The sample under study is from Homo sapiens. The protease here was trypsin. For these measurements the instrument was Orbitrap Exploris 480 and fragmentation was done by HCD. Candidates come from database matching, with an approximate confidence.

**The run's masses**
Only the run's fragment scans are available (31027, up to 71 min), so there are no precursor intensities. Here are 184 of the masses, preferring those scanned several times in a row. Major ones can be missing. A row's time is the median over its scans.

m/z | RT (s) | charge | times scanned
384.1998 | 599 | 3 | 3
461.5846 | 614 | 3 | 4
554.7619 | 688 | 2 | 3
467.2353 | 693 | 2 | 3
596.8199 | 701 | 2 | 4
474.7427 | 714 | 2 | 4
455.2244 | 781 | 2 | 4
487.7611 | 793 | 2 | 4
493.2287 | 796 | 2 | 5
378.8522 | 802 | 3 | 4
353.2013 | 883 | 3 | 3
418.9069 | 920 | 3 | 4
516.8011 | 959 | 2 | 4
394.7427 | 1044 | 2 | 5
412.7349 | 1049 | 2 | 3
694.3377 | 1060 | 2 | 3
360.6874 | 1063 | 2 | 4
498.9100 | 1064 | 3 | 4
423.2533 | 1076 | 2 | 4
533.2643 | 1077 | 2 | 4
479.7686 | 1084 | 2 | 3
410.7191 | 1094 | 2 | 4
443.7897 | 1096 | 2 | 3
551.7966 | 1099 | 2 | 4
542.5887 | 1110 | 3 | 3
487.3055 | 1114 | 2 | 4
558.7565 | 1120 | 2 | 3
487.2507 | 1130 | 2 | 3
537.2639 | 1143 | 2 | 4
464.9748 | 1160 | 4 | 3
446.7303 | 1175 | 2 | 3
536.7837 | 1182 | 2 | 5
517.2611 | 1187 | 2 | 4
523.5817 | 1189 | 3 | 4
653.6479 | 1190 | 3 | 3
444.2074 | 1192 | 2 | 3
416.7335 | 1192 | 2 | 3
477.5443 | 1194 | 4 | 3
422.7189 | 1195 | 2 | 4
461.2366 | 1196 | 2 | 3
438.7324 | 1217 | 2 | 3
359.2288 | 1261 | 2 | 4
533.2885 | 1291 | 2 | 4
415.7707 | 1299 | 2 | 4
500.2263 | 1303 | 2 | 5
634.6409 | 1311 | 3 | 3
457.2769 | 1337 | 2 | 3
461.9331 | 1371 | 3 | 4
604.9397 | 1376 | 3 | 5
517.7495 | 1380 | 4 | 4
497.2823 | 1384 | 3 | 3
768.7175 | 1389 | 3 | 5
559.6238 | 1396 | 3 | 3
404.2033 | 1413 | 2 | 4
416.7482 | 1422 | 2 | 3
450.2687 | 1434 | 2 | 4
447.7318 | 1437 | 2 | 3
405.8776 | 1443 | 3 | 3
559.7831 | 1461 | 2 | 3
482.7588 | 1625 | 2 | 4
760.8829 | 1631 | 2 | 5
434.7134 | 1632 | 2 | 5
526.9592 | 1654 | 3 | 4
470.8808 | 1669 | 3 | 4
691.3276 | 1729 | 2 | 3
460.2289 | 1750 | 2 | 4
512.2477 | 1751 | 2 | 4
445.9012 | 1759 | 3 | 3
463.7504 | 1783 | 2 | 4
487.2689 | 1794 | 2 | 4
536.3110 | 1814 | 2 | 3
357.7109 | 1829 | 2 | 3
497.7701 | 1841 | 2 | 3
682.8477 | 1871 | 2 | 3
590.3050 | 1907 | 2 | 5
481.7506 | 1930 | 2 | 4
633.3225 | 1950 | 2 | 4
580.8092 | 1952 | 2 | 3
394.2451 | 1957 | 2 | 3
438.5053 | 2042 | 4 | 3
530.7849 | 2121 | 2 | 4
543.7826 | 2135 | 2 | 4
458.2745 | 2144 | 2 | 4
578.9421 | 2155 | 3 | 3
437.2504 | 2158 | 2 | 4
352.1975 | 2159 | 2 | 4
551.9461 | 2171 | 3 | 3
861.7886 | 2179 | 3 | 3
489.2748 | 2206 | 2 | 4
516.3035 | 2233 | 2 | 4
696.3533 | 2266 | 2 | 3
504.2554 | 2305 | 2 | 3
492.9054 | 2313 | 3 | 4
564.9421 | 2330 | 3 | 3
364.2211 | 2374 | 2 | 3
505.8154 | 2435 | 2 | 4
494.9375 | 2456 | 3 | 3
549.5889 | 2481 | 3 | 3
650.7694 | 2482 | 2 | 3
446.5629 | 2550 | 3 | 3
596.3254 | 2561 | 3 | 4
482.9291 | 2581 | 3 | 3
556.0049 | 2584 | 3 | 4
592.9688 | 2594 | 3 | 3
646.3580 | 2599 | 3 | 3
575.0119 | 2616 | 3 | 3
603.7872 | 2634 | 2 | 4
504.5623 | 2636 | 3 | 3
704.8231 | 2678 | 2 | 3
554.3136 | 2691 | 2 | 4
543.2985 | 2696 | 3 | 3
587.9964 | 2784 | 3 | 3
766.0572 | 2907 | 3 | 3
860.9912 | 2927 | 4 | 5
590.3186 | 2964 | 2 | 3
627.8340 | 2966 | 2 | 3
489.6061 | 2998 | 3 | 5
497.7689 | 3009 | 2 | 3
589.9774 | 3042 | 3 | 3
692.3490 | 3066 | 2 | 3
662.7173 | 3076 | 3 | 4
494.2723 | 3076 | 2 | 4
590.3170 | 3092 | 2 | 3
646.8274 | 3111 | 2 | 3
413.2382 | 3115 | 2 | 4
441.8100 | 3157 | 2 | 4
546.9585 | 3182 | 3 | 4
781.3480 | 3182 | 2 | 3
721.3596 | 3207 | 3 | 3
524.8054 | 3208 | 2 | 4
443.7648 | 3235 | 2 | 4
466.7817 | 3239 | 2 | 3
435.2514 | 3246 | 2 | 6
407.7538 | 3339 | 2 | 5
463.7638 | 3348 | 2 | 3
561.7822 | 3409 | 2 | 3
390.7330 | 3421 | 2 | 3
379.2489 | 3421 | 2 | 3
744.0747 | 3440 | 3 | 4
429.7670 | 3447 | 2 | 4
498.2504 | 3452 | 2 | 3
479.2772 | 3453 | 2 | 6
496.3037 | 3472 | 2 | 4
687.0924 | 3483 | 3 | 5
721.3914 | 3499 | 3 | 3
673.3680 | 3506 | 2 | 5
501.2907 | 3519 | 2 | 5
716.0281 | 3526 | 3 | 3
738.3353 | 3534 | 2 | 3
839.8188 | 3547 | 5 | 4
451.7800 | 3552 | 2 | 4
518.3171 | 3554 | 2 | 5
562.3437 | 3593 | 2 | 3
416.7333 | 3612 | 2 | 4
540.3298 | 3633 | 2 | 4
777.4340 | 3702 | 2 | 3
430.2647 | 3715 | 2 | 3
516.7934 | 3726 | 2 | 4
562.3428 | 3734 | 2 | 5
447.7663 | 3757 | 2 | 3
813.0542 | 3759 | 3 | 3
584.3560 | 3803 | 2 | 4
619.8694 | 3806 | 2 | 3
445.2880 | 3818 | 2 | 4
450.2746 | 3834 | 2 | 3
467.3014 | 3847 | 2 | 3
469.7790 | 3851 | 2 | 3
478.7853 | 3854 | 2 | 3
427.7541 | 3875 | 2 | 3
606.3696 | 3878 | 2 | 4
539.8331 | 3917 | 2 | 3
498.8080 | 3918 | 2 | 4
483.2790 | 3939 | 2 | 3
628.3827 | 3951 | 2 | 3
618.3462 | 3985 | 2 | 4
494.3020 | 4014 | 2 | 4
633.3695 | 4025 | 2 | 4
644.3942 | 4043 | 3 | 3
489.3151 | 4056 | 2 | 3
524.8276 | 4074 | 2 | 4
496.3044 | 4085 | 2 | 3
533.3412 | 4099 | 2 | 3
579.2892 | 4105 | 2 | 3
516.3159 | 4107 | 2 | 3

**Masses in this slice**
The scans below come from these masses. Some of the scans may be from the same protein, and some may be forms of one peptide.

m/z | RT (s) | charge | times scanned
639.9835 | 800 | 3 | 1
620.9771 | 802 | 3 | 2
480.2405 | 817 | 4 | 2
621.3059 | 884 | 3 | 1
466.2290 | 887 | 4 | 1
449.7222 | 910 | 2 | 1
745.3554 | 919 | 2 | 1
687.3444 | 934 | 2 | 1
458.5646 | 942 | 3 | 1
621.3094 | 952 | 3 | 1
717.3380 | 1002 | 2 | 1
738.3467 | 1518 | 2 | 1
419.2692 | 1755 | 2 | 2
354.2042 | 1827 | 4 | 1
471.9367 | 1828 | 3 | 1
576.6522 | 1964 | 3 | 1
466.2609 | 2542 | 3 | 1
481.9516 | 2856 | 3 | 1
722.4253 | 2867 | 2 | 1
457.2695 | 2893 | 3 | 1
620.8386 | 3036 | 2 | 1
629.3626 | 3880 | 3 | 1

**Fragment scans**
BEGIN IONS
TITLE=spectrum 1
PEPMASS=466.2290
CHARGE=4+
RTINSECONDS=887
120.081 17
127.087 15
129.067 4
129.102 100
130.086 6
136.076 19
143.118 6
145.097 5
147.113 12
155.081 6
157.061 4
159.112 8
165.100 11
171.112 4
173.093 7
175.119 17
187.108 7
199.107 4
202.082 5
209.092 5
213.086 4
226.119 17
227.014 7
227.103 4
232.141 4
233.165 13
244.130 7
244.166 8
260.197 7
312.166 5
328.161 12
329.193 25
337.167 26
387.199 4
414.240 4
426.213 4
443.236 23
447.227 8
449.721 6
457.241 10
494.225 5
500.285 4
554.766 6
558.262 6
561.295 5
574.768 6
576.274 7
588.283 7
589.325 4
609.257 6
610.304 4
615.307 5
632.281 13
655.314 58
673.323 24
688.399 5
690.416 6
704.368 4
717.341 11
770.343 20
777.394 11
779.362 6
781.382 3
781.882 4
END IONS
Marked peaks: y1 175.119, y2 232.141, y3 329.193, y3++ 165.100, y4 443.236, y5 558.262, y6 655.314, y6++ 328.161, y7 770.343, y8++ 449.721, y10++ 574.768, y11++ 632.281, y13++ 717.341, y14++ 781.382, y16+++ 588.283, b2 187.108, y3-NH3 312.166, y4-NH3 426.213, a2 159.112, internal SNKG 387.199, internal N[Deamidated]SYK 494.225, Imm-Y 136.076, y14++ iso1 781.882
Ranking:
1. VSNKGLN[Deamidated]SYKDPDNPGR 90%
Source protein: Histone acetyltransferase KAT6A (KAT6A, Q92794)

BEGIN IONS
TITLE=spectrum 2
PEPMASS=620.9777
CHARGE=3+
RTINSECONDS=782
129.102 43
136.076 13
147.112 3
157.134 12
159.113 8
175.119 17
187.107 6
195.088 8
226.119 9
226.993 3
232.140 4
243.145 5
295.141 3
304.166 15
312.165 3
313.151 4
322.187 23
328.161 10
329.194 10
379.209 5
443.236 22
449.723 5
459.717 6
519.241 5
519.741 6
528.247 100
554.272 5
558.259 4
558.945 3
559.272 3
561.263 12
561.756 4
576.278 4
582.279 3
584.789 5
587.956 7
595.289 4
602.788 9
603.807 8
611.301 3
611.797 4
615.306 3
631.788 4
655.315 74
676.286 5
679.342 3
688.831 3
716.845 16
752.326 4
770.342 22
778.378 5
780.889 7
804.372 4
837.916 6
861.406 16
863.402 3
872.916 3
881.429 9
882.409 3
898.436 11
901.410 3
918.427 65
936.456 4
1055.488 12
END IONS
Against scan 1, this peptide measures about 0.98 Da lighter. Recurring here: scan 1's y2, y3, y4, y5, y6, y6++, y7 and y8++. Moved by the same mass, divided by the ion's charge: scan 1's y11++ to 631.788, y13++ to 716.845, y14++ to 780.889, y16+++ to 587.956.
Marked peaks: y1 175.119, y2 232.140, y3 329.194, y4 443.236, y5 558.259, y6 655.315, y6++ 328.161, y7 770.342, y8 898.436, y8++ 449.723, y11++ 631.788, y13++ 716.845, y14++ 780.889, y15++ 837.916, y15+++ 558.945, y16++ 881.429, y16+++ 587.956, b2 187.107, b11++ 603.807, y3-NH3 312.165, y7-H2O 752.326, y16-NH3++ 872.916, b11-NH3++ 595.289, a2 159.113, p-NH3+++ 615.306, Imm-Y 136.076
Ranking:
1. VSNKGLNSYKDPDNPGR 99%
Source protein: Histone acetyltransferase KAT6A (KAT6A, Q92794)

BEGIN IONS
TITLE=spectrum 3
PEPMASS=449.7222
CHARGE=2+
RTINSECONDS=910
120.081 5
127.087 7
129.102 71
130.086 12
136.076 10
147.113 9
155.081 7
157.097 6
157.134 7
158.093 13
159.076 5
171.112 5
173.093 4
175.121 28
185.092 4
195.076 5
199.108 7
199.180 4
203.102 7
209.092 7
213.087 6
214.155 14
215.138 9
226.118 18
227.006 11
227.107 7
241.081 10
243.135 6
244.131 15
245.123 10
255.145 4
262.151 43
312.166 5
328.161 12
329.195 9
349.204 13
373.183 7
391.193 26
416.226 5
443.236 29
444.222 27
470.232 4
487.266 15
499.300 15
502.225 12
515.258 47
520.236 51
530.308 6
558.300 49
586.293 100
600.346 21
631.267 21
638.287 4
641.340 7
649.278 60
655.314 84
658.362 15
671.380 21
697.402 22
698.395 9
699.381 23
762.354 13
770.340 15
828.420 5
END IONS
Against scan 2, the neutral mass is about 962.48 Da lighter. The peaks in common include scan 2's y1, y3, y4, y6, y6++ and y7.
Marked peaks: y1 175.121, y3 329.195, y4 443.236, y6 655.314, y6++ 328.161, y7 770.340, b2 244.131, y1-NH3 158.093, y3-NH3 312.166, y6-NH3 638.287, b2-H2O 226.118
Ranking:
1. KDPDNPGR 98%
Source protein: Histone acetyltransferase KAT6A (KAT6A, Q92794) (or a close relative)

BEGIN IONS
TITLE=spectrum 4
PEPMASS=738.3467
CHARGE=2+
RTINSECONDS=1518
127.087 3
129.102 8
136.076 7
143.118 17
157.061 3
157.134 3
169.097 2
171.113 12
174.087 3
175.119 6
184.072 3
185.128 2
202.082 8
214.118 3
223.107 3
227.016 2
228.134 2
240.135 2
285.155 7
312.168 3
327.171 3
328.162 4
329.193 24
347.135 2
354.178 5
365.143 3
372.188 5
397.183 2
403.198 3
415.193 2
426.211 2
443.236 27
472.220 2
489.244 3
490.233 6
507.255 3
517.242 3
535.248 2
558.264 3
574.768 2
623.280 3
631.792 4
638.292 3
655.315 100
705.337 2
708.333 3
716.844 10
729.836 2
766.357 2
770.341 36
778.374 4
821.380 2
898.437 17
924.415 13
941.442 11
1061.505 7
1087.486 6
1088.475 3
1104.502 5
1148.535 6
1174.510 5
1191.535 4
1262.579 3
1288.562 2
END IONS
Against scan 2, the neutral mass is about 385.23 Da lighter. Shared peaks include that scan's y1, y3, y4, y5, y6, y6++ and y7.
Marked peaks: y1 175.119, y3 329.193, y4 443.236, y5 558.264, y6 655.315, y6++ 328.162, y7 770.341, y8 941.442, y9 1104.502, y10 1191.535, b2 171.113, b3 285.155, b4 372.188, b5 535.248, b7 821.380, y3-NH3 312.168, y4-NH3 426.211, y6-NH3 638.292, y8-NH3 924.415, y9-NH3 1087.486, y10-NH3 1174.510, y11-NH3 1288.562, b4-H2O 354.178, a2 143.118, a5 507.255, p-NH3++ 729.836, internal NS-CO 174.087, internal NS-H2O 184.072, internal NS 202.082, internal LN 228.134, internal NSY-H2O 347.135, internal NSY 365.143, Imm-Y 136.076
Ranking:
1. GLNSYK[Carbamyl]DPDNPGR 80%
2. [Carbamyl]-GLNSYKDPDNPGR 10%
Too few site-determining ions to place the modification firmly.
Source protein: Histone acetyltransferase KAT6A (KAT6A, Q92794)

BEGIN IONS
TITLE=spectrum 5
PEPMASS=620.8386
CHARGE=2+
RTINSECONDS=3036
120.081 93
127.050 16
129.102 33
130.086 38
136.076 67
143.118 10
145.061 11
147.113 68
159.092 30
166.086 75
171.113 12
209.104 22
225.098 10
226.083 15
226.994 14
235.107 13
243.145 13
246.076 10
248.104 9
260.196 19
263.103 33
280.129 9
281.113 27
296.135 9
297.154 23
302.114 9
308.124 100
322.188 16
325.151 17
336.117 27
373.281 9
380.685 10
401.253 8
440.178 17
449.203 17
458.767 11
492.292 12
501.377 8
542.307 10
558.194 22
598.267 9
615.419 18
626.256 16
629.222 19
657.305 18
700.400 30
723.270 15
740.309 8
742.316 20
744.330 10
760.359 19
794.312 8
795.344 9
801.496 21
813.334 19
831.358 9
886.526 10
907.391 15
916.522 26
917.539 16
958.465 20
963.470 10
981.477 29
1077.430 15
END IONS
Marked peaks: y1 147.113, y2 260.196, y3 373.281, y4 501.377, y5 615.419, y6 801.496, y6++ 401.253, y7 916.522, y7++ 458.767, b2 226.083, b3 325.151, b4 440.178, b5 626.256, b8 981.477, y1-H2O 129.102, y1-NH3 130.086, b3-NH3 308.124, b6-NH3 723.270, b8-H2O 963.470, a3 297.154, internal WNKL 542.307, Imm-W 159.092
Ranking:
1. [Gln->pyro-Glu]-QNVDWNKLIK 99%
Source protein: Histone acetyltransferase KAT6A (KAT6A, Q92794)

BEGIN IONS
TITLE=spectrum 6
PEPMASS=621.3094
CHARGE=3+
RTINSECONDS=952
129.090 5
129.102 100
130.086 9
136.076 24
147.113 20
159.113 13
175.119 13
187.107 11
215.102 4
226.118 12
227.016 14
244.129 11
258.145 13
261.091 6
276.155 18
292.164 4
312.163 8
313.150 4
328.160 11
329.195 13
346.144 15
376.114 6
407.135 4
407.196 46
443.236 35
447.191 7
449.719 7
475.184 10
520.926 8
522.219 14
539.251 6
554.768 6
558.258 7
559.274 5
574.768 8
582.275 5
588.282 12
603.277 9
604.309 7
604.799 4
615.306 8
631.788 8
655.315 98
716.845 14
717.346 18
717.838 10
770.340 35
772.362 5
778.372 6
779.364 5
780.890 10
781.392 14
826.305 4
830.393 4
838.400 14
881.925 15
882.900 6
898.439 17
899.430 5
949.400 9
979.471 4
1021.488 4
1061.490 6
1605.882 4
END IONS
Same neutral mass as scan 1, in a different charge state. A modification may sit on another residue here, which would move the fragments between the two sites. Shared peaks include that scan's y4, y5, y6, y6++, y7, y8++, y10++ and y16+++.
Marked peaks: y1 175.119, y3 329.195, y4 443.236, y5 558.258, y6 655.315, y6++ 328.160, y7 770.340, y8 898.439, y8++ 449.719, y9 1061.490, y10++ 574.768, y11++ 631.788, y13++ 716.845, y14++ 780.890, y14+++ 520.926, y15++ 838.400, y15+++ 559.274, y16++ 881.925, y16+++ 588.282, b2 187.107, b5++ 244.129, b11++ 604.309, y3-NH3 312.163, a2 159.113, p-H2O+++ 615.306, internal YK 292.164, Imm-Y 136.076, y13++ iso1 717.346, y14++ iso1 781.392
Ranking:
1. VSN[Deamidated]KGLNSYKDPDNPGR 85%
Source protein: Histone acetyltransferase KAT6A (KAT6A, Q92794)

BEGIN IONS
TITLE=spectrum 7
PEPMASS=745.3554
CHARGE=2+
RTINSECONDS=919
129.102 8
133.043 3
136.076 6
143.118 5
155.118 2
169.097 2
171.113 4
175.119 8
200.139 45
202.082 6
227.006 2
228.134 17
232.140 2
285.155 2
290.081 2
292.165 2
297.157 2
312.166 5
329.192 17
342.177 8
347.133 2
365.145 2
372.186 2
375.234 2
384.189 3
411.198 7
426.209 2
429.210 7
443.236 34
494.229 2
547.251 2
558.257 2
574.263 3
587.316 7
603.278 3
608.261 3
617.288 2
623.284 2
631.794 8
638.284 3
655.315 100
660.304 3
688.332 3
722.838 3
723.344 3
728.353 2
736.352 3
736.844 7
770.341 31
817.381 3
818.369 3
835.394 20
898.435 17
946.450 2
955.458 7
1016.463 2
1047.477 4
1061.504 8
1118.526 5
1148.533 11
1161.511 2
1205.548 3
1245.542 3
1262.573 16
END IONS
Against scan 2, this peptide measures about 371.22 Da lighter. The peaks in common include scan 2's y2, y3, y4, y5, y6, y7, y8 and y11++.
Marked peaks: y1 175.119, y2 232.140, y3 329.192, y4 443.236, y5 558.257, y6 655.315, y7 770.341, y8 898.435, y9 1061.504, y10 1148.533, y11 1262.573, y11++ 631.794, y12++ 688.332, b2 228.134, b3 342.177, b4 429.210, b7 835.394, b9 1047.477, b10 1161.511, y3-NH3 312.166, y4-NH3 426.209, y6-NH3 638.284, y11-NH3 1245.542, b4-H2O 411.198, b5-H2O 574.263, b7-H2O 817.381, b7-NH3 818.369, a2 200.139, p-H2O++ 736.352, p-NH3++ 736.844, internal NS 202.082, internal YK 292.165, internal NSY-H2O 347.133, internal NSY 365.145, Imm-Y 136.076
Ranking:
1. [Carbamidomethyl]-GLNSYKDPDNPGR 85%
Source protein: Histone acetyltransferase KAT6A (KAT6A, Q92794)

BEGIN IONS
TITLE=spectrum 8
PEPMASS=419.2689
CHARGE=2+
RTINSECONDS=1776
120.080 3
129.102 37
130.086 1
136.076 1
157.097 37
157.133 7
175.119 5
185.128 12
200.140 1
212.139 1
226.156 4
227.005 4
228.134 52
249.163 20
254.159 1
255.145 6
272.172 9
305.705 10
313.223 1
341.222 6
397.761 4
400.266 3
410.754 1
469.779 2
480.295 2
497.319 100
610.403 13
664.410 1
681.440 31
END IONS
Marked peaks: y1 175.119, y2 272.172, y3 400.266, y4 497.319, y4++ 249.163, y5 610.403, y5++ 305.705, y6 681.440, b1 157.097, b2 228.134, b3 341.222, y2-H2O 254.159, y2-NH3 255.145, y4-NH3 480.295, y6-NH3 664.410, a1 129.102, a2 200.140, a3 313.223, p-NH3++ 410.754, internal AL-CO 157.133, internal AL 185.128, internal PK 226.156
Ranking:
1. [Carbamyl]-IALPKPR 85%
Source protein: Histone acetyltransferase KAT6A (KAT6A, Q92794)

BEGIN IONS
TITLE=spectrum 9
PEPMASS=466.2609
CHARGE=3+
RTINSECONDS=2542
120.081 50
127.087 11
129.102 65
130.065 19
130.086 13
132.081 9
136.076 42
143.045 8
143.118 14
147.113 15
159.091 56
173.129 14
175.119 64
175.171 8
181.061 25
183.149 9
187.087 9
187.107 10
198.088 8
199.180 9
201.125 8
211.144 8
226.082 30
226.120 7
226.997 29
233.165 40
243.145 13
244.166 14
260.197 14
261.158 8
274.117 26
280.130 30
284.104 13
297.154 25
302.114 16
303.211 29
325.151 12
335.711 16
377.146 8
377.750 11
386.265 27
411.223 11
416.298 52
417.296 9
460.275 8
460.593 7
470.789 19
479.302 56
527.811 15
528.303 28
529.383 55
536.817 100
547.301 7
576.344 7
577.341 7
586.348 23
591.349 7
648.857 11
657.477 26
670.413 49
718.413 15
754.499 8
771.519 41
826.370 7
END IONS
Against scan 5, this peptide measures about 156.10 Da heavier. The peaks in common include scan 5's b2 and b3. Shifted by that mass: that scan's y1 to 303.211 (y2 here), y2 to 416.298 (y3 here), y3 to 529.383 (y4 here), y4 to 657.477 (y5 here), y5 to 771.519 (y6 here).
Marked peaks: y1 175.119, y2 303.211, y3 416.298, y4 529.383, y5 657.477, y6 771.519, y6++ 386.265, y7++ 479.302, y8++ 536.817, y9++ 586.348, b2 226.082, b3 325.151, y6-NH3 754.499, y6-NH3++ 377.750, y7-NH3++ 470.789, y8-H2O++ 527.811, y8-NH3++ 528.303, y9-H2O++ 577.341, a2 198.088, a3 297.154, internal NK 243.145, internal DW-CO 274.117, internal DW 302.114, Imm-W 159.091
Ranking:
1. [Gln->pyro-Glu]-QNVDWNKLIKR 99%
Source protein: Histone acetyltransferase KAT6A (KAT6A, Q92794)

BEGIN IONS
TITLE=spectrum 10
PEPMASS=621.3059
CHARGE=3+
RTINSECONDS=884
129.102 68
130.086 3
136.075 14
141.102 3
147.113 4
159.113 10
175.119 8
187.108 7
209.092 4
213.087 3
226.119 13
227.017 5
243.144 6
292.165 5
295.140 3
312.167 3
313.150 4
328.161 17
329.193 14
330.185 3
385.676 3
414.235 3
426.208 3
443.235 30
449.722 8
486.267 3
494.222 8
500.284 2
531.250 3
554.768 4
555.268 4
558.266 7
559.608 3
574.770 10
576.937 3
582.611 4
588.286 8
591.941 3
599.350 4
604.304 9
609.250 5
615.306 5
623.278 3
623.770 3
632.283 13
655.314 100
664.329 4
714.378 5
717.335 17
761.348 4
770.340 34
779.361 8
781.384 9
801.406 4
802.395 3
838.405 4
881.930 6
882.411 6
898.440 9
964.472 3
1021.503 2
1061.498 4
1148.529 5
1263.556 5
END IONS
Same neutral mass as scan 1, at another charge and at about the same time. Shared peaks include that scan's y6++, y7, y8++, y10++, y11++, y13++, y14++ and y16+++.
Marked peaks: y1 175.119, y3 329.193, y4 443.235, y5 558.266, y6 655.314, y6++ 328.161, y7 770.340, y7++ 385.676, y8 898.440, y8++ 449.722, y9 1061.498, y9++ 531.250, y10 1148.529, y10++ 574.770, y11 1263.556, y11++ 632.283, y13++ 717.335, y14++ 781.384, y15++ 838.405, y16+++ 588.286, b2 187.108, b5 486.267, b6 599.350, b7 714.378, b8 801.406, b9 964.472, b11++ 604.304, y3-NH3 312.167, y4-NH3 426.208, y11-H2O++ 623.278, y11-NH3++ 623.770, a2 159.113, p-H2O+++ 615.306, internal DP 213.087, internal NK 243.144, internal YK 292.165, internal KGLN[Deamidated] 414.235, internal N[Deamidated]SYK 494.222, Imm-Y 136.075
Ranking:
1. VSNKGLN[Deamidated]SYKDPDNPGR 99%
Source protein: Histone acetyltransferase KAT6A (KAT6A, Q92794)

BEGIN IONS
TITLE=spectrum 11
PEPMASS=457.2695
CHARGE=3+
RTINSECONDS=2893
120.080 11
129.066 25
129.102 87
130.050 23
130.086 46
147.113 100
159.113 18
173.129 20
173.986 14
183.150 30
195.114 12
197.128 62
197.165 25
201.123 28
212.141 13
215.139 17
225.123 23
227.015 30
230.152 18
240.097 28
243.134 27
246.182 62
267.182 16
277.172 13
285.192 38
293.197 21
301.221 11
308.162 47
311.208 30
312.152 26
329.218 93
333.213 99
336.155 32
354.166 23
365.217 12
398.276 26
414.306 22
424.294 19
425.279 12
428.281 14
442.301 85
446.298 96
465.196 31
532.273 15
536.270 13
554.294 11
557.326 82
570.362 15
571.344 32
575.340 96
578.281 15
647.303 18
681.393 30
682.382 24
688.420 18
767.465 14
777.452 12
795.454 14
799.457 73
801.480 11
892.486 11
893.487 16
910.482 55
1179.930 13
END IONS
Marked peaks: y1 147.113, y2 246.182, y3 333.213, y4 446.298, y5 575.340, y6 688.420, y7 799.457, b2 230.152, b3 329.218, b4 442.301, b5 571.344, b6 682.382, b7 795.454, y1-H2O 129.102, y1-NH3 130.086, y4-NH3++ 215.139, y5-H2O 557.326, y8-H2O 910.482, b2-H2O 212.141, b3-H2O 311.208, b4-H2O 424.294, b4-NH3 425.279, b5-H2O++ 277.172, b7-H2O 777.452, a3 301.221, a4 414.306, a7 767.465, internal TV-CO 173.129, internal Q[Ammonia-loss]L-CO 197.128, internal TV 201.123, internal Q[Ammonia-loss]L 225.123, internal LE 243.134, internal LEQ[Ammonia-loss]-H2O 336.155, internal LEQ[Ammonia-loss] 354.166
Ranking:
1. KTVLEQ[Ammonia-loss]LELSVK 90%
Source protein: Histone acetyltransferase KAT6A (KAT6A, Q92794)

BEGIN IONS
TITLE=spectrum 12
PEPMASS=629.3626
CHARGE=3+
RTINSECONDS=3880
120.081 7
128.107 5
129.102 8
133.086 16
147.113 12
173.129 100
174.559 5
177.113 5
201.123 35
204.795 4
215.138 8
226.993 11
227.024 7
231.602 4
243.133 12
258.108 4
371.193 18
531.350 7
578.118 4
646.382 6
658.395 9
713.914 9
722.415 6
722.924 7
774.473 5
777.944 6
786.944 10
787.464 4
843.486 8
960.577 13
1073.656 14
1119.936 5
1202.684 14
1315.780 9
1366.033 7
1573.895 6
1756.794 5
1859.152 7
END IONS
Marked peaks: y1 147.113, y5 531.350, y6 646.382, y7 774.473, y9 960.577, y10 1073.656, y12 1315.780, y12++ 658.395, y14++ 786.944, y15++ 843.486, b2 201.123, y1-H2O 129.102, y13-NH3++ 713.914, y14-H2O++ 777.944, a2 173.129, internal TI 215.138, internal LE 243.133, internal EQ 258.108, internal LEQ 371.193
Ranking:
1. TVLEQLELSVKDGTILK 90%
Source protein: Histone acetyltransferase KAT6A (KAT6A, Q92794)

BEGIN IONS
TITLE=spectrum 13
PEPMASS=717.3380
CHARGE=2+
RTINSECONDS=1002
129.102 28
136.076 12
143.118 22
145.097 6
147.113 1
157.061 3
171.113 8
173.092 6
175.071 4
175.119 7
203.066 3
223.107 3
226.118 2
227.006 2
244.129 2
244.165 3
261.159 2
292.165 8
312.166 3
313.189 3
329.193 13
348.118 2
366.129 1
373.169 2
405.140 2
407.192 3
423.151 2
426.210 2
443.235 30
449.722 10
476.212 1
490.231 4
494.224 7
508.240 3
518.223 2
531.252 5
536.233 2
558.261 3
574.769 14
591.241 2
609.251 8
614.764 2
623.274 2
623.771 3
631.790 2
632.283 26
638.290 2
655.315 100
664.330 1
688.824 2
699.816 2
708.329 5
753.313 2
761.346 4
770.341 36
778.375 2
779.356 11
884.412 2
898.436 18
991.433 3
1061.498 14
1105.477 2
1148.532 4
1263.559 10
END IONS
Compared with scan 7, the neutral mass is about 56.03 Da lighter. Recurring here: that scan's y3, y4, y5, y6, y7, y8, y9 and y10. Shifted by that mass: scan 7's b4 to 373.169, b7 to 779.356, b9 to 991.433, b10 to 1105.477.
Marked peaks: y1 175.119, y3 329.193, y4 443.235, y5 558.261, y6 655.315, y7 770.341, y8 898.436, y8++ 449.722, y9 1061.498, y9++ 531.252, y10 1148.532, y10++ 574.769, y11 1263.559, y11++ 632.283, y12++ 688.824, b2 171.113, b4 373.169, b5 536.233, b6 664.330, b7 779.356, b9 991.433, b10 1105.477, y3-NH3 312.166, y4-NH3 426.210, y6-NH3 638.290, y7-NH3 753.313, y11-H2O++ 623.274, y11-NH3++ 623.771, b5-H2O 518.223, b7-H2O 761.346, a2 143.118, a5 508.240, p-H2O++ 708.329, internal N[Deamidated]S-CO 175.071, internal N[Deamidated]S 203.066, internal KD 244.129, internal YK 292.165, internal N[Deamidated]SY-H2O 348.118, internal N[Deamidated]SY 366.129, internal YKD 407.192, internal N[Deamidated]SYK 494.224, Imm-Y 136.076
Ranking:
1. GLN[Deamidated]SYKDPDNPGR 99%
Source protein: Histone acetyltransferase KAT6A (KAT6A, Q92794)

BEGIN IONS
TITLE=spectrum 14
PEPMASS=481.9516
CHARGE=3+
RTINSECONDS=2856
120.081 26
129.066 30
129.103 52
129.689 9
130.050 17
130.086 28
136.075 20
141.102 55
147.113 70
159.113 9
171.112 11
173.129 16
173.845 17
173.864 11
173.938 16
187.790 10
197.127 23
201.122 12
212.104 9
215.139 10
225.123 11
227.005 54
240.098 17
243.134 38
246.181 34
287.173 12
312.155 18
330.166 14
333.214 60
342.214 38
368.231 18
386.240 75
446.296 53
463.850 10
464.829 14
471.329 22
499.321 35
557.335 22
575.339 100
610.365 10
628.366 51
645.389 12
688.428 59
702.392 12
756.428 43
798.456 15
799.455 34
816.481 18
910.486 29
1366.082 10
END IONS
Relative to scan 11, this peptide measures about 74.05 Da heavier. Recurring here: that scan's y1, y2, y3, y4, y5 and y6. Shifted by that mass: that scan's b6 to 756.428.
Marked peaks: y1 147.113, y2 246.181, y3 333.214, y4 446.296, y5 575.339, y6 688.428, y7 816.481, b2 287.173, b3 386.240, b4 499.321, b5 628.366, b6 756.428, y1-H2O 129.103, y1-NH3 130.086, y4-NH3++ 215.139, y5-H2O 557.335, y7-NH3 799.455, b3-H2O 368.231, a4 471.329, internal TV-CO 173.129, internal TV 201.122, internal LE-H2O 225.123, internal LE 243.134, internal ELS-H2O 312.155, internal ELS 330.166
Ranking:
1. [Carbamidomethyl]-KTVLEQLELSVK 60%
2. K[Carbamidomethyl]TVLEQLELSVK 15%
Too few site-determining ions to place the modification firmly.
Source protein: Histone acetyltransferase KAT6A (KAT6A, Q92794), if the peptide is right

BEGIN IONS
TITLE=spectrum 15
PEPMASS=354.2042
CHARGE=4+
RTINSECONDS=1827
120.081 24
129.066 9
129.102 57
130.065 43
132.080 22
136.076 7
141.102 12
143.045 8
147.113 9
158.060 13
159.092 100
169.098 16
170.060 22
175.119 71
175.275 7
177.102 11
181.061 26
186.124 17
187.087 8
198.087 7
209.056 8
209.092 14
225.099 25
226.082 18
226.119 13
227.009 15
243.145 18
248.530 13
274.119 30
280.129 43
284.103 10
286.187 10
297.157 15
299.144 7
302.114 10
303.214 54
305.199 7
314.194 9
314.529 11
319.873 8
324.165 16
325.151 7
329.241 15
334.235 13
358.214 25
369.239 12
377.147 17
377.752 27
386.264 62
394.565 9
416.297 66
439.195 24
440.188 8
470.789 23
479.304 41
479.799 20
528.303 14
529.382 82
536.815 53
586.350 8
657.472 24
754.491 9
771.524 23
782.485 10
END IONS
Against scan 9, this peptide measures about 17.03 Da heavier. Recurring here: that scan's y3, y4, y5, y6, y6++, y7++, y8++ and y9++.
Marked peaks: y1 175.119, y2 303.214, y3 416.297, y4 529.382, y5 657.472, y5++ 329.241, y6 771.524, y6++ 386.264, y7++ 479.304, y7+++ 319.873, y8++ 536.815, y8+++ 358.214, y9++ 586.350, y2-NH3 286.187, y6-NH3 754.491, y6-NH3++ 377.752, y7-NH3++ 470.789, y8-NH3++ 528.303, b2-H2O 225.099, b2-NH3 226.082, b3-H2O 324.165, b3-NH3 325.151, b4-H2O 439.195, internal NK 243.145, internal DW-CO 274.119, internal DW 302.114, Imm-W 159.092
Ranking:
1. QNVDWNKLIKR 99%
Source protein: Histone acetyltransferase KAT6A (KAT6A, Q92794)

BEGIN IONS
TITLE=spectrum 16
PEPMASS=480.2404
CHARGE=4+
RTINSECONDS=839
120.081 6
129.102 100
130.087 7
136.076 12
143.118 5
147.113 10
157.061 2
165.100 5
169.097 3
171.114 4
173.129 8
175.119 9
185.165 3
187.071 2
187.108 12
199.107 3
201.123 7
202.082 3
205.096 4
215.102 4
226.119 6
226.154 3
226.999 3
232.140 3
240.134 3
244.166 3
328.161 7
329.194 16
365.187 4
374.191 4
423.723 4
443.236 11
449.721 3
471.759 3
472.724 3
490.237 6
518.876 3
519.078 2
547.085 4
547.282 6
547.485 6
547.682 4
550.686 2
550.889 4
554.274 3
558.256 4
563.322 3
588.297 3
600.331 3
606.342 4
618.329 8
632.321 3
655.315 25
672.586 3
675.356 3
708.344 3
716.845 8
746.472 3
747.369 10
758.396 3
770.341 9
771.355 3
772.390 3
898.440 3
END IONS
Relative to scan 2, this peptide measures about 57.02 Da heavier. The peaks in common include that scan's y3, y4, y6, y6++, y7, y8, y8++ and y13++. Moved by the same mass, divided by the ion's charge: scan 2's b11++ to 632.321.
Marked peaks: y1 175.119, y2 232.140, y3 329.194, y3++ 165.100, y4 443.236, y6 655.315, y6++ 328.161, y7 770.341, y8 898.440, y8++ 449.721, y13++ 716.845, b2 187.108, b11++ 632.321, b2-H2O 169.097, Imm-Y 136.076
Ranking:
1. VSNK[Carbamidomethyl]GLNSYKDPDNPGR 50%
2. [Carbamidomethyl]-VSNKGLNSYKDPDNPGR 15%
Too few site-determining ions to place the modification firmly.
Source protein: Histone acetyltransferase KAT6A (KAT6A, Q92794), if the peptide is right

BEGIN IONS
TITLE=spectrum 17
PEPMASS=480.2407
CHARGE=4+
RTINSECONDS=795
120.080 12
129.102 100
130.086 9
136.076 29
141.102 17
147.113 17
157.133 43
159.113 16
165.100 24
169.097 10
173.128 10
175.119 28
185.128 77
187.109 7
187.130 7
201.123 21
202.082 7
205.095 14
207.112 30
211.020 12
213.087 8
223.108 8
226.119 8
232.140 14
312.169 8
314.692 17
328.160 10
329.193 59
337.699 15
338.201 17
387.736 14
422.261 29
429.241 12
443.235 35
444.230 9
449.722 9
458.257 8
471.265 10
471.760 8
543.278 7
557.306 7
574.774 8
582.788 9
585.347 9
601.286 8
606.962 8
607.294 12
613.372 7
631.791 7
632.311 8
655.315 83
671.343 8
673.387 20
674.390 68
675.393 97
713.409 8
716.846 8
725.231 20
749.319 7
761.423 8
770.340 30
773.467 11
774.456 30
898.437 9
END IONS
Marked peaks: no ion series assigned
Ranking: not identified

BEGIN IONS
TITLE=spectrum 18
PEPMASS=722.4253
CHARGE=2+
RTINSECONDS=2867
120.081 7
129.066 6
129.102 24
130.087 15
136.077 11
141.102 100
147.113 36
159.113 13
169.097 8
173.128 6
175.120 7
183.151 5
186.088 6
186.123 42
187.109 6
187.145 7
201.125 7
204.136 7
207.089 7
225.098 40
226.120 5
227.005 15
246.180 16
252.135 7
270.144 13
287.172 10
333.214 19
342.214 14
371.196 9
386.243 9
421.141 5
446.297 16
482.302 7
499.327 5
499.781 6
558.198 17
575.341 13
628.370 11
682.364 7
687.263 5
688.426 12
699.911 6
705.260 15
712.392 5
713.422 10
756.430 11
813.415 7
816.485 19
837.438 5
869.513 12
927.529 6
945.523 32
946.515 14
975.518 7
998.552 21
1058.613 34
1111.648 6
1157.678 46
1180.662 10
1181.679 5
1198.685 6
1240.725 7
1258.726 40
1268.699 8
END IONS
Compared with scan 11, this peptide measures about 74.05 Da heavier. Recurring here: scan 11's y1, y2, y3, y4, y5 and y6. Moved by the same mass: scan 11's b6 to 756.430, b7 to 869.513.
Marked peaks: y1 147.113, y2 246.180, y3 333.214, y4 446.297, y5 575.341, y6 688.426, y7 816.485, y8 945.523, y9 1058.613, y10 1157.678, y11 1258.726, b2 287.172, b3 386.243, b4 499.327, b5 628.370, b6 756.430, b7 869.513, b8 998.552, b8++ 499.781, b9 1111.648, b10 1198.685, y1-H2O 129.102, y1-NH3 130.087, y8-H2O 927.529, y11-H2O 1240.725, b2-NH3 270.144, b4-NH3 482.302, b10-H2O 1180.662, p-H2O++ 713.422, internal SV-CO 159.113, internal SV-H2O 169.097, internal TV-CO 173.128, internal SV 187.109, internal TV 201.125, internal LEQ 371.196
Ranking:
1. K[Carbamidomethyl]TVLEQLELSVK 55%
2. [Carbamidomethyl]-KTVLEQLELSVK 30%
Too few site-determining ions to place the modification firmly.
Source protein: Histone acetyltransferase KAT6A (KAT6A, Q92794)

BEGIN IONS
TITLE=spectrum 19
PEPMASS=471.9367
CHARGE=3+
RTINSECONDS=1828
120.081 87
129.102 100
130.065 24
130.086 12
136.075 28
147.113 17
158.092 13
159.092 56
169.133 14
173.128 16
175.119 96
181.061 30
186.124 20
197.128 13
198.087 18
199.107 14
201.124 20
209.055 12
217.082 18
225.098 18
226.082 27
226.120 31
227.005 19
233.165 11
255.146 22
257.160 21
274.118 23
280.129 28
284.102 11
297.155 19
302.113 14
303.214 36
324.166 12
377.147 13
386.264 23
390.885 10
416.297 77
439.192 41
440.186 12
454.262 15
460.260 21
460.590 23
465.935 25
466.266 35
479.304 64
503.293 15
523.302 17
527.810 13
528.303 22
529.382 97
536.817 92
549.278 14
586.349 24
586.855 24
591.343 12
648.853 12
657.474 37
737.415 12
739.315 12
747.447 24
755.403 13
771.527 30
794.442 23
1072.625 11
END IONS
The same neutral mass as scan 15, in a different charge state and at about the same time. Shared peaks include that scan's y3, y4, y5, y6, y6++, y7++, y8++ and y9++.
Marked peaks: y1 175.119, y2 303.214, y3 416.297, y4 529.382, y5 657.474, y6 771.527, y6++ 386.264, y7++ 479.304, y8 1072.625, y8++ 536.817, y9++ 586.349, y1-NH3 158.092, y8-H2O++ 527.810, y8-NH3++ 528.303, b2-H2O 225.098, b2-NH3 226.082, b3-H2O 324.166, b4-H2O 439.192, b6-H2O 739.315, p-H2O+++ 465.935, p-NH3+++ 466.266, internal DW-CO 274.118, internal DW 302.113, Imm-W 159.092, y9++ iso1 586.855
Ranking:
1. QNVDWNKLIKR 99%
Source protein: Histone acetyltransferase KAT6A (KAT6A, Q92794)

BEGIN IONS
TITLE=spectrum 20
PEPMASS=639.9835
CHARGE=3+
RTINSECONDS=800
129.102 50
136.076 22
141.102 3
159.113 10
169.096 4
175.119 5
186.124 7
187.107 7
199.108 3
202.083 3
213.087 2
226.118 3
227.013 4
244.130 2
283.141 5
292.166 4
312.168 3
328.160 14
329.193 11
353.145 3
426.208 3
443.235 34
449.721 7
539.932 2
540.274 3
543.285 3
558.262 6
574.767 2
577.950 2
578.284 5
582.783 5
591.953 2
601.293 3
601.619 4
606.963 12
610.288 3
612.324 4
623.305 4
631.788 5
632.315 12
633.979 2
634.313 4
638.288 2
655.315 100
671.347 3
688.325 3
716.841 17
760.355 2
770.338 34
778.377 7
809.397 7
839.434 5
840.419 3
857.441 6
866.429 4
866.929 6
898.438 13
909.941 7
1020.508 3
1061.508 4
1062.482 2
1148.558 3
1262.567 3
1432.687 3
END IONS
Compared with scan 2, this peptide measures about 57.02 Da heavier. Shared peaks include scan 2's y5, y6, y6++, y7, y8, y8++, y11++ and y13++. Shifted by that mass, divided by the ion's charge: scan 2's b11++ to 632.315, y14++ to 809.397, y15++ to 866.429, y15+++ to 577.950, y16++ to 909.941.
Marked peaks: y1 175.119, y3 329.193, y4 443.235, y5 558.262, y6 655.315, y6++ 328.160, y7 770.338, y8 898.438, y8++ 449.721, y9 1061.508, y10++ 574.767, y11 1262.567, y11++ 631.788, y12++ 688.325, y13 1432.687, y13++ 716.841, y14++ 809.397, y15++ 866.429, y15+++ 577.950, y16++ 909.941, y16+++ 606.963, b2 187.107, b5 543.285, b8 857.441, b9 1020.508, b11++ 632.315, y3-NH3 312.168, y4-NH3 426.208, y6-NH3 638.288, b2-H2O 169.096, b3-H2O 283.141, b8-H2O 839.434, b8-NH3 840.419, b11-H2O++ 623.305, a2 159.113, p-H2O+++ 633.979, p-NH3+++ 634.313, internal SN 202.083, internal DP 213.087, internal KD 244.130, internal YK 292.166, Imm-Y 136.076, y15++ iso1 866.929
Ranking:
1. VSNK[Carbamidomethyl]GLNSYKDPDNPGR 90%
Source protein: Histone acetyltransferase KAT6A (KAT6A, Q92794)

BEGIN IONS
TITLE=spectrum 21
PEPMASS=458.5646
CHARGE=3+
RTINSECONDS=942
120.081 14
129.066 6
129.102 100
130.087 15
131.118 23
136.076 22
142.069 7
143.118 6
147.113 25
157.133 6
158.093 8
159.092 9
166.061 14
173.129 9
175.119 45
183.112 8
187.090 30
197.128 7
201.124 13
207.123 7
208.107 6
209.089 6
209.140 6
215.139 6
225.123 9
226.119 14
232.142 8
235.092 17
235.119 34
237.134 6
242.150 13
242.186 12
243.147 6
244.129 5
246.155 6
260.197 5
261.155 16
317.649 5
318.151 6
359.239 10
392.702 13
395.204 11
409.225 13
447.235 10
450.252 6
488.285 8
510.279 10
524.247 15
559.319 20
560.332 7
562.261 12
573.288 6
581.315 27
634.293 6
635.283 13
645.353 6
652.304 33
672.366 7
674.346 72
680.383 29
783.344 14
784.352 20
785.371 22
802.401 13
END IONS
Marked peaks: y1 147.113, y2 261.155, y3 447.235, y4 562.261, y9++ 573.288, y1-H2O 129.102, y1-NH3 130.087, y2-H2O 243.147, y2-NH3 244.129, a2 201.124, Imm-W 159.092
Ranking:
1. LDNKQNVDWNK 90%
Source protein: Histone acetyltransferase KAT6A (KAT6A, Q92794)
Probable second peptide in the scan: LQDAEIAR, 2+, precursor 458.25. Ions: y1 175.119, b2 242.150, y2 246.155, y3 359.239, y4 488.285, y5 559.319, y6 674.346, y7 802.401

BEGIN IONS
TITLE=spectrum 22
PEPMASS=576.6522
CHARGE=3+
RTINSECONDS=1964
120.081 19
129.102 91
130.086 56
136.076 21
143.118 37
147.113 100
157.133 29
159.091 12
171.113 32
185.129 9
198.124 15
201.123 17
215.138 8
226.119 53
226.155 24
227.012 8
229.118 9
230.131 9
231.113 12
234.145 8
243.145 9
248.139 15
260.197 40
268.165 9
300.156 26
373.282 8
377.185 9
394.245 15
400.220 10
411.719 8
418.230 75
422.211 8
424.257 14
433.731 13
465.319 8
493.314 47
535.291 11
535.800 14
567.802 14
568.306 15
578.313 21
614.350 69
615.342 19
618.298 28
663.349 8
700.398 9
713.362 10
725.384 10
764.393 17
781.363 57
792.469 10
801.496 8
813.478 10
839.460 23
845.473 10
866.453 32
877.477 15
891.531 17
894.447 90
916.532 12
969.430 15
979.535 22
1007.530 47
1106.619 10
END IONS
Against scan 21, this peptide measures about 354.26 Da heavier. Recurring here: that scan's y1. Shifted by that mass: scan 21's y3 to 801.496 (y6 here), y4 to 916.532 (y7 here).
Marked peaks: y1 147.113, y2 260.197, y3 373.282, y6 801.496, y7 916.532, b2 229.118, b5++ 300.156, b6 713.362, y1-H2O 129.102, y1-NH3 130.086, a2 201.123, Imm-W 159.091
Ranking:
1. LDNKQNVDWNKLIK 99%
Source protein: Histone acetyltransferase KAT6A (KAT6A, Q92794)

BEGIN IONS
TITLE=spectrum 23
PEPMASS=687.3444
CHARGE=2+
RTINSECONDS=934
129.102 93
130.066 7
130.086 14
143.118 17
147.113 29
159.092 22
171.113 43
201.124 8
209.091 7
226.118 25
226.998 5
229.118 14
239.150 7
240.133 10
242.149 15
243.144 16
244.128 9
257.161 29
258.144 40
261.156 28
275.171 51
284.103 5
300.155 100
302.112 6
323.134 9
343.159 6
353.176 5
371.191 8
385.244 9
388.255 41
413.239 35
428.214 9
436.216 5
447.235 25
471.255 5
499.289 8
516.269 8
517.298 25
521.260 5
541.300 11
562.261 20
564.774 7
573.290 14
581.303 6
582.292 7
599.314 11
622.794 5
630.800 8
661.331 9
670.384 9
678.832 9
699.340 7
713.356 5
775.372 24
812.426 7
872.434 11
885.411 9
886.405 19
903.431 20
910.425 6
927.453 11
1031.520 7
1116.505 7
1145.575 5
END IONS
The same neutral mass as scan 21, at another charge and at about the same time. Shared peaks include that scan's y1, y2, y3, y4 and y9++.
Marked peaks: y1 147.113, y2 261.156, y3 447.235, y4 562.261, y5 661.331, y6 775.372, y7 903.431, y8 1031.520, y8++ 516.269, y9 1145.575, y9++ 573.290, y10++ 630.800, b2 229.118, b3 343.159, b4 471.255, b5 599.314, b6 713.356, b7 812.426, b8 927.453, y1-H2O 129.102, y1-NH3 130.086, y2-H2O 243.144, y2-NH3 244.128, y7-H2O 885.411, y7-NH3 886.405, y9-NH3++ 564.774, b5-H2O 581.303, b5-NH3 582.292, b8-NH3 910.425, a2 201.124, p-NH3++ 678.832, internal KQ 257.161, internal DW 302.112, Imm-W 159.092
Ranking:
1. LDNKQNVDWNK 99%
Source protein: Histone acetyltransferase KAT6A (KAT6A, Q92794)

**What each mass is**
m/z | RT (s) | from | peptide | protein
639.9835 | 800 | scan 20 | VSNK[Carbamidomethyl]GLNSYKDPDNPGR | KAT6A
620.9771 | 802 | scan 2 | VSNKGLNSYKDPDNPGR | KAT6A
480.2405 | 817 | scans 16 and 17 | VSNK[Carbamidomethyl]GLNSYKDPDNPGR (uncertain) | KAT6A, if the peptide is right
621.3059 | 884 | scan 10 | VSNKGLN[Deamidated]SYKDPDNPGR | KAT6A
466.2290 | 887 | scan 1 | VSNKGLN[Deamidated]SYKDPDNPGR | KAT6A
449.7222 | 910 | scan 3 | KDPDNPGR | KAT6A (or a close relative)
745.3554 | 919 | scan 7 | [Carbamidomethyl]-GLNSYKDPDNPGR | KAT6A
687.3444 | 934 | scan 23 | LDNKQNVDWNK | KAT6A
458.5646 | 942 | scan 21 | LDNKQNVDWNK | KAT6A
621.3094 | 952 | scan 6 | VSN[Deamidated]KGLNSYKDPDNPGR | KAT6A
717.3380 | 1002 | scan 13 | GLN[Deamidated]SYKDPDNPGR | KAT6A
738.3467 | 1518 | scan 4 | GLNSYK[Carbamyl]DPDNPGR (site uncertain) | KAT6A
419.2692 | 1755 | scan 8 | [Carbamyl]-IALPKPR | KAT6A
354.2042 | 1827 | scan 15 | QNVDWNKLIKR | KAT6A
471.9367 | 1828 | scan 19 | QNVDWNKLIKR | KAT6A
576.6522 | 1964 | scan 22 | LDNKQNVDWNKLIK | KAT6A
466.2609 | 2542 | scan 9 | [Gln->pyro-Glu]-QNVDWNKLIKR | KAT6A
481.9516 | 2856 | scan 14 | [Carbamidomethyl]-KTVLEQLELSVK (uncertain) | KAT6A, if the peptide is right
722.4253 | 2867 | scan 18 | K[Carbamidomethyl]TVLEQLELSVK (site uncertain) | KAT6A
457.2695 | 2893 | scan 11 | KTVLEQ[Ammonia-loss]LELSVK | KAT6A
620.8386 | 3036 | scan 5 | [Gln->pyro-Glu]-QNVDWNKLIK | KAT6A
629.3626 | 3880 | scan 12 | TVLEQLELSVKDGTILK | KAT6A

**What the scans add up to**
- Scans 1, 2, 3, 4, 5, 6, 7, 8, 9, 10, 11, 12, 13, 15, 18, 19, 20, 21, 22 and 23: 10 peptides of Histone acetyltransferase KAT6A (KAT6A, Q92794). These scans cover residues 45-86 and 91-105 of its 2004 residues. 1 of the peptides could also come from a close relative. Scans 14 and 16 may belong here too.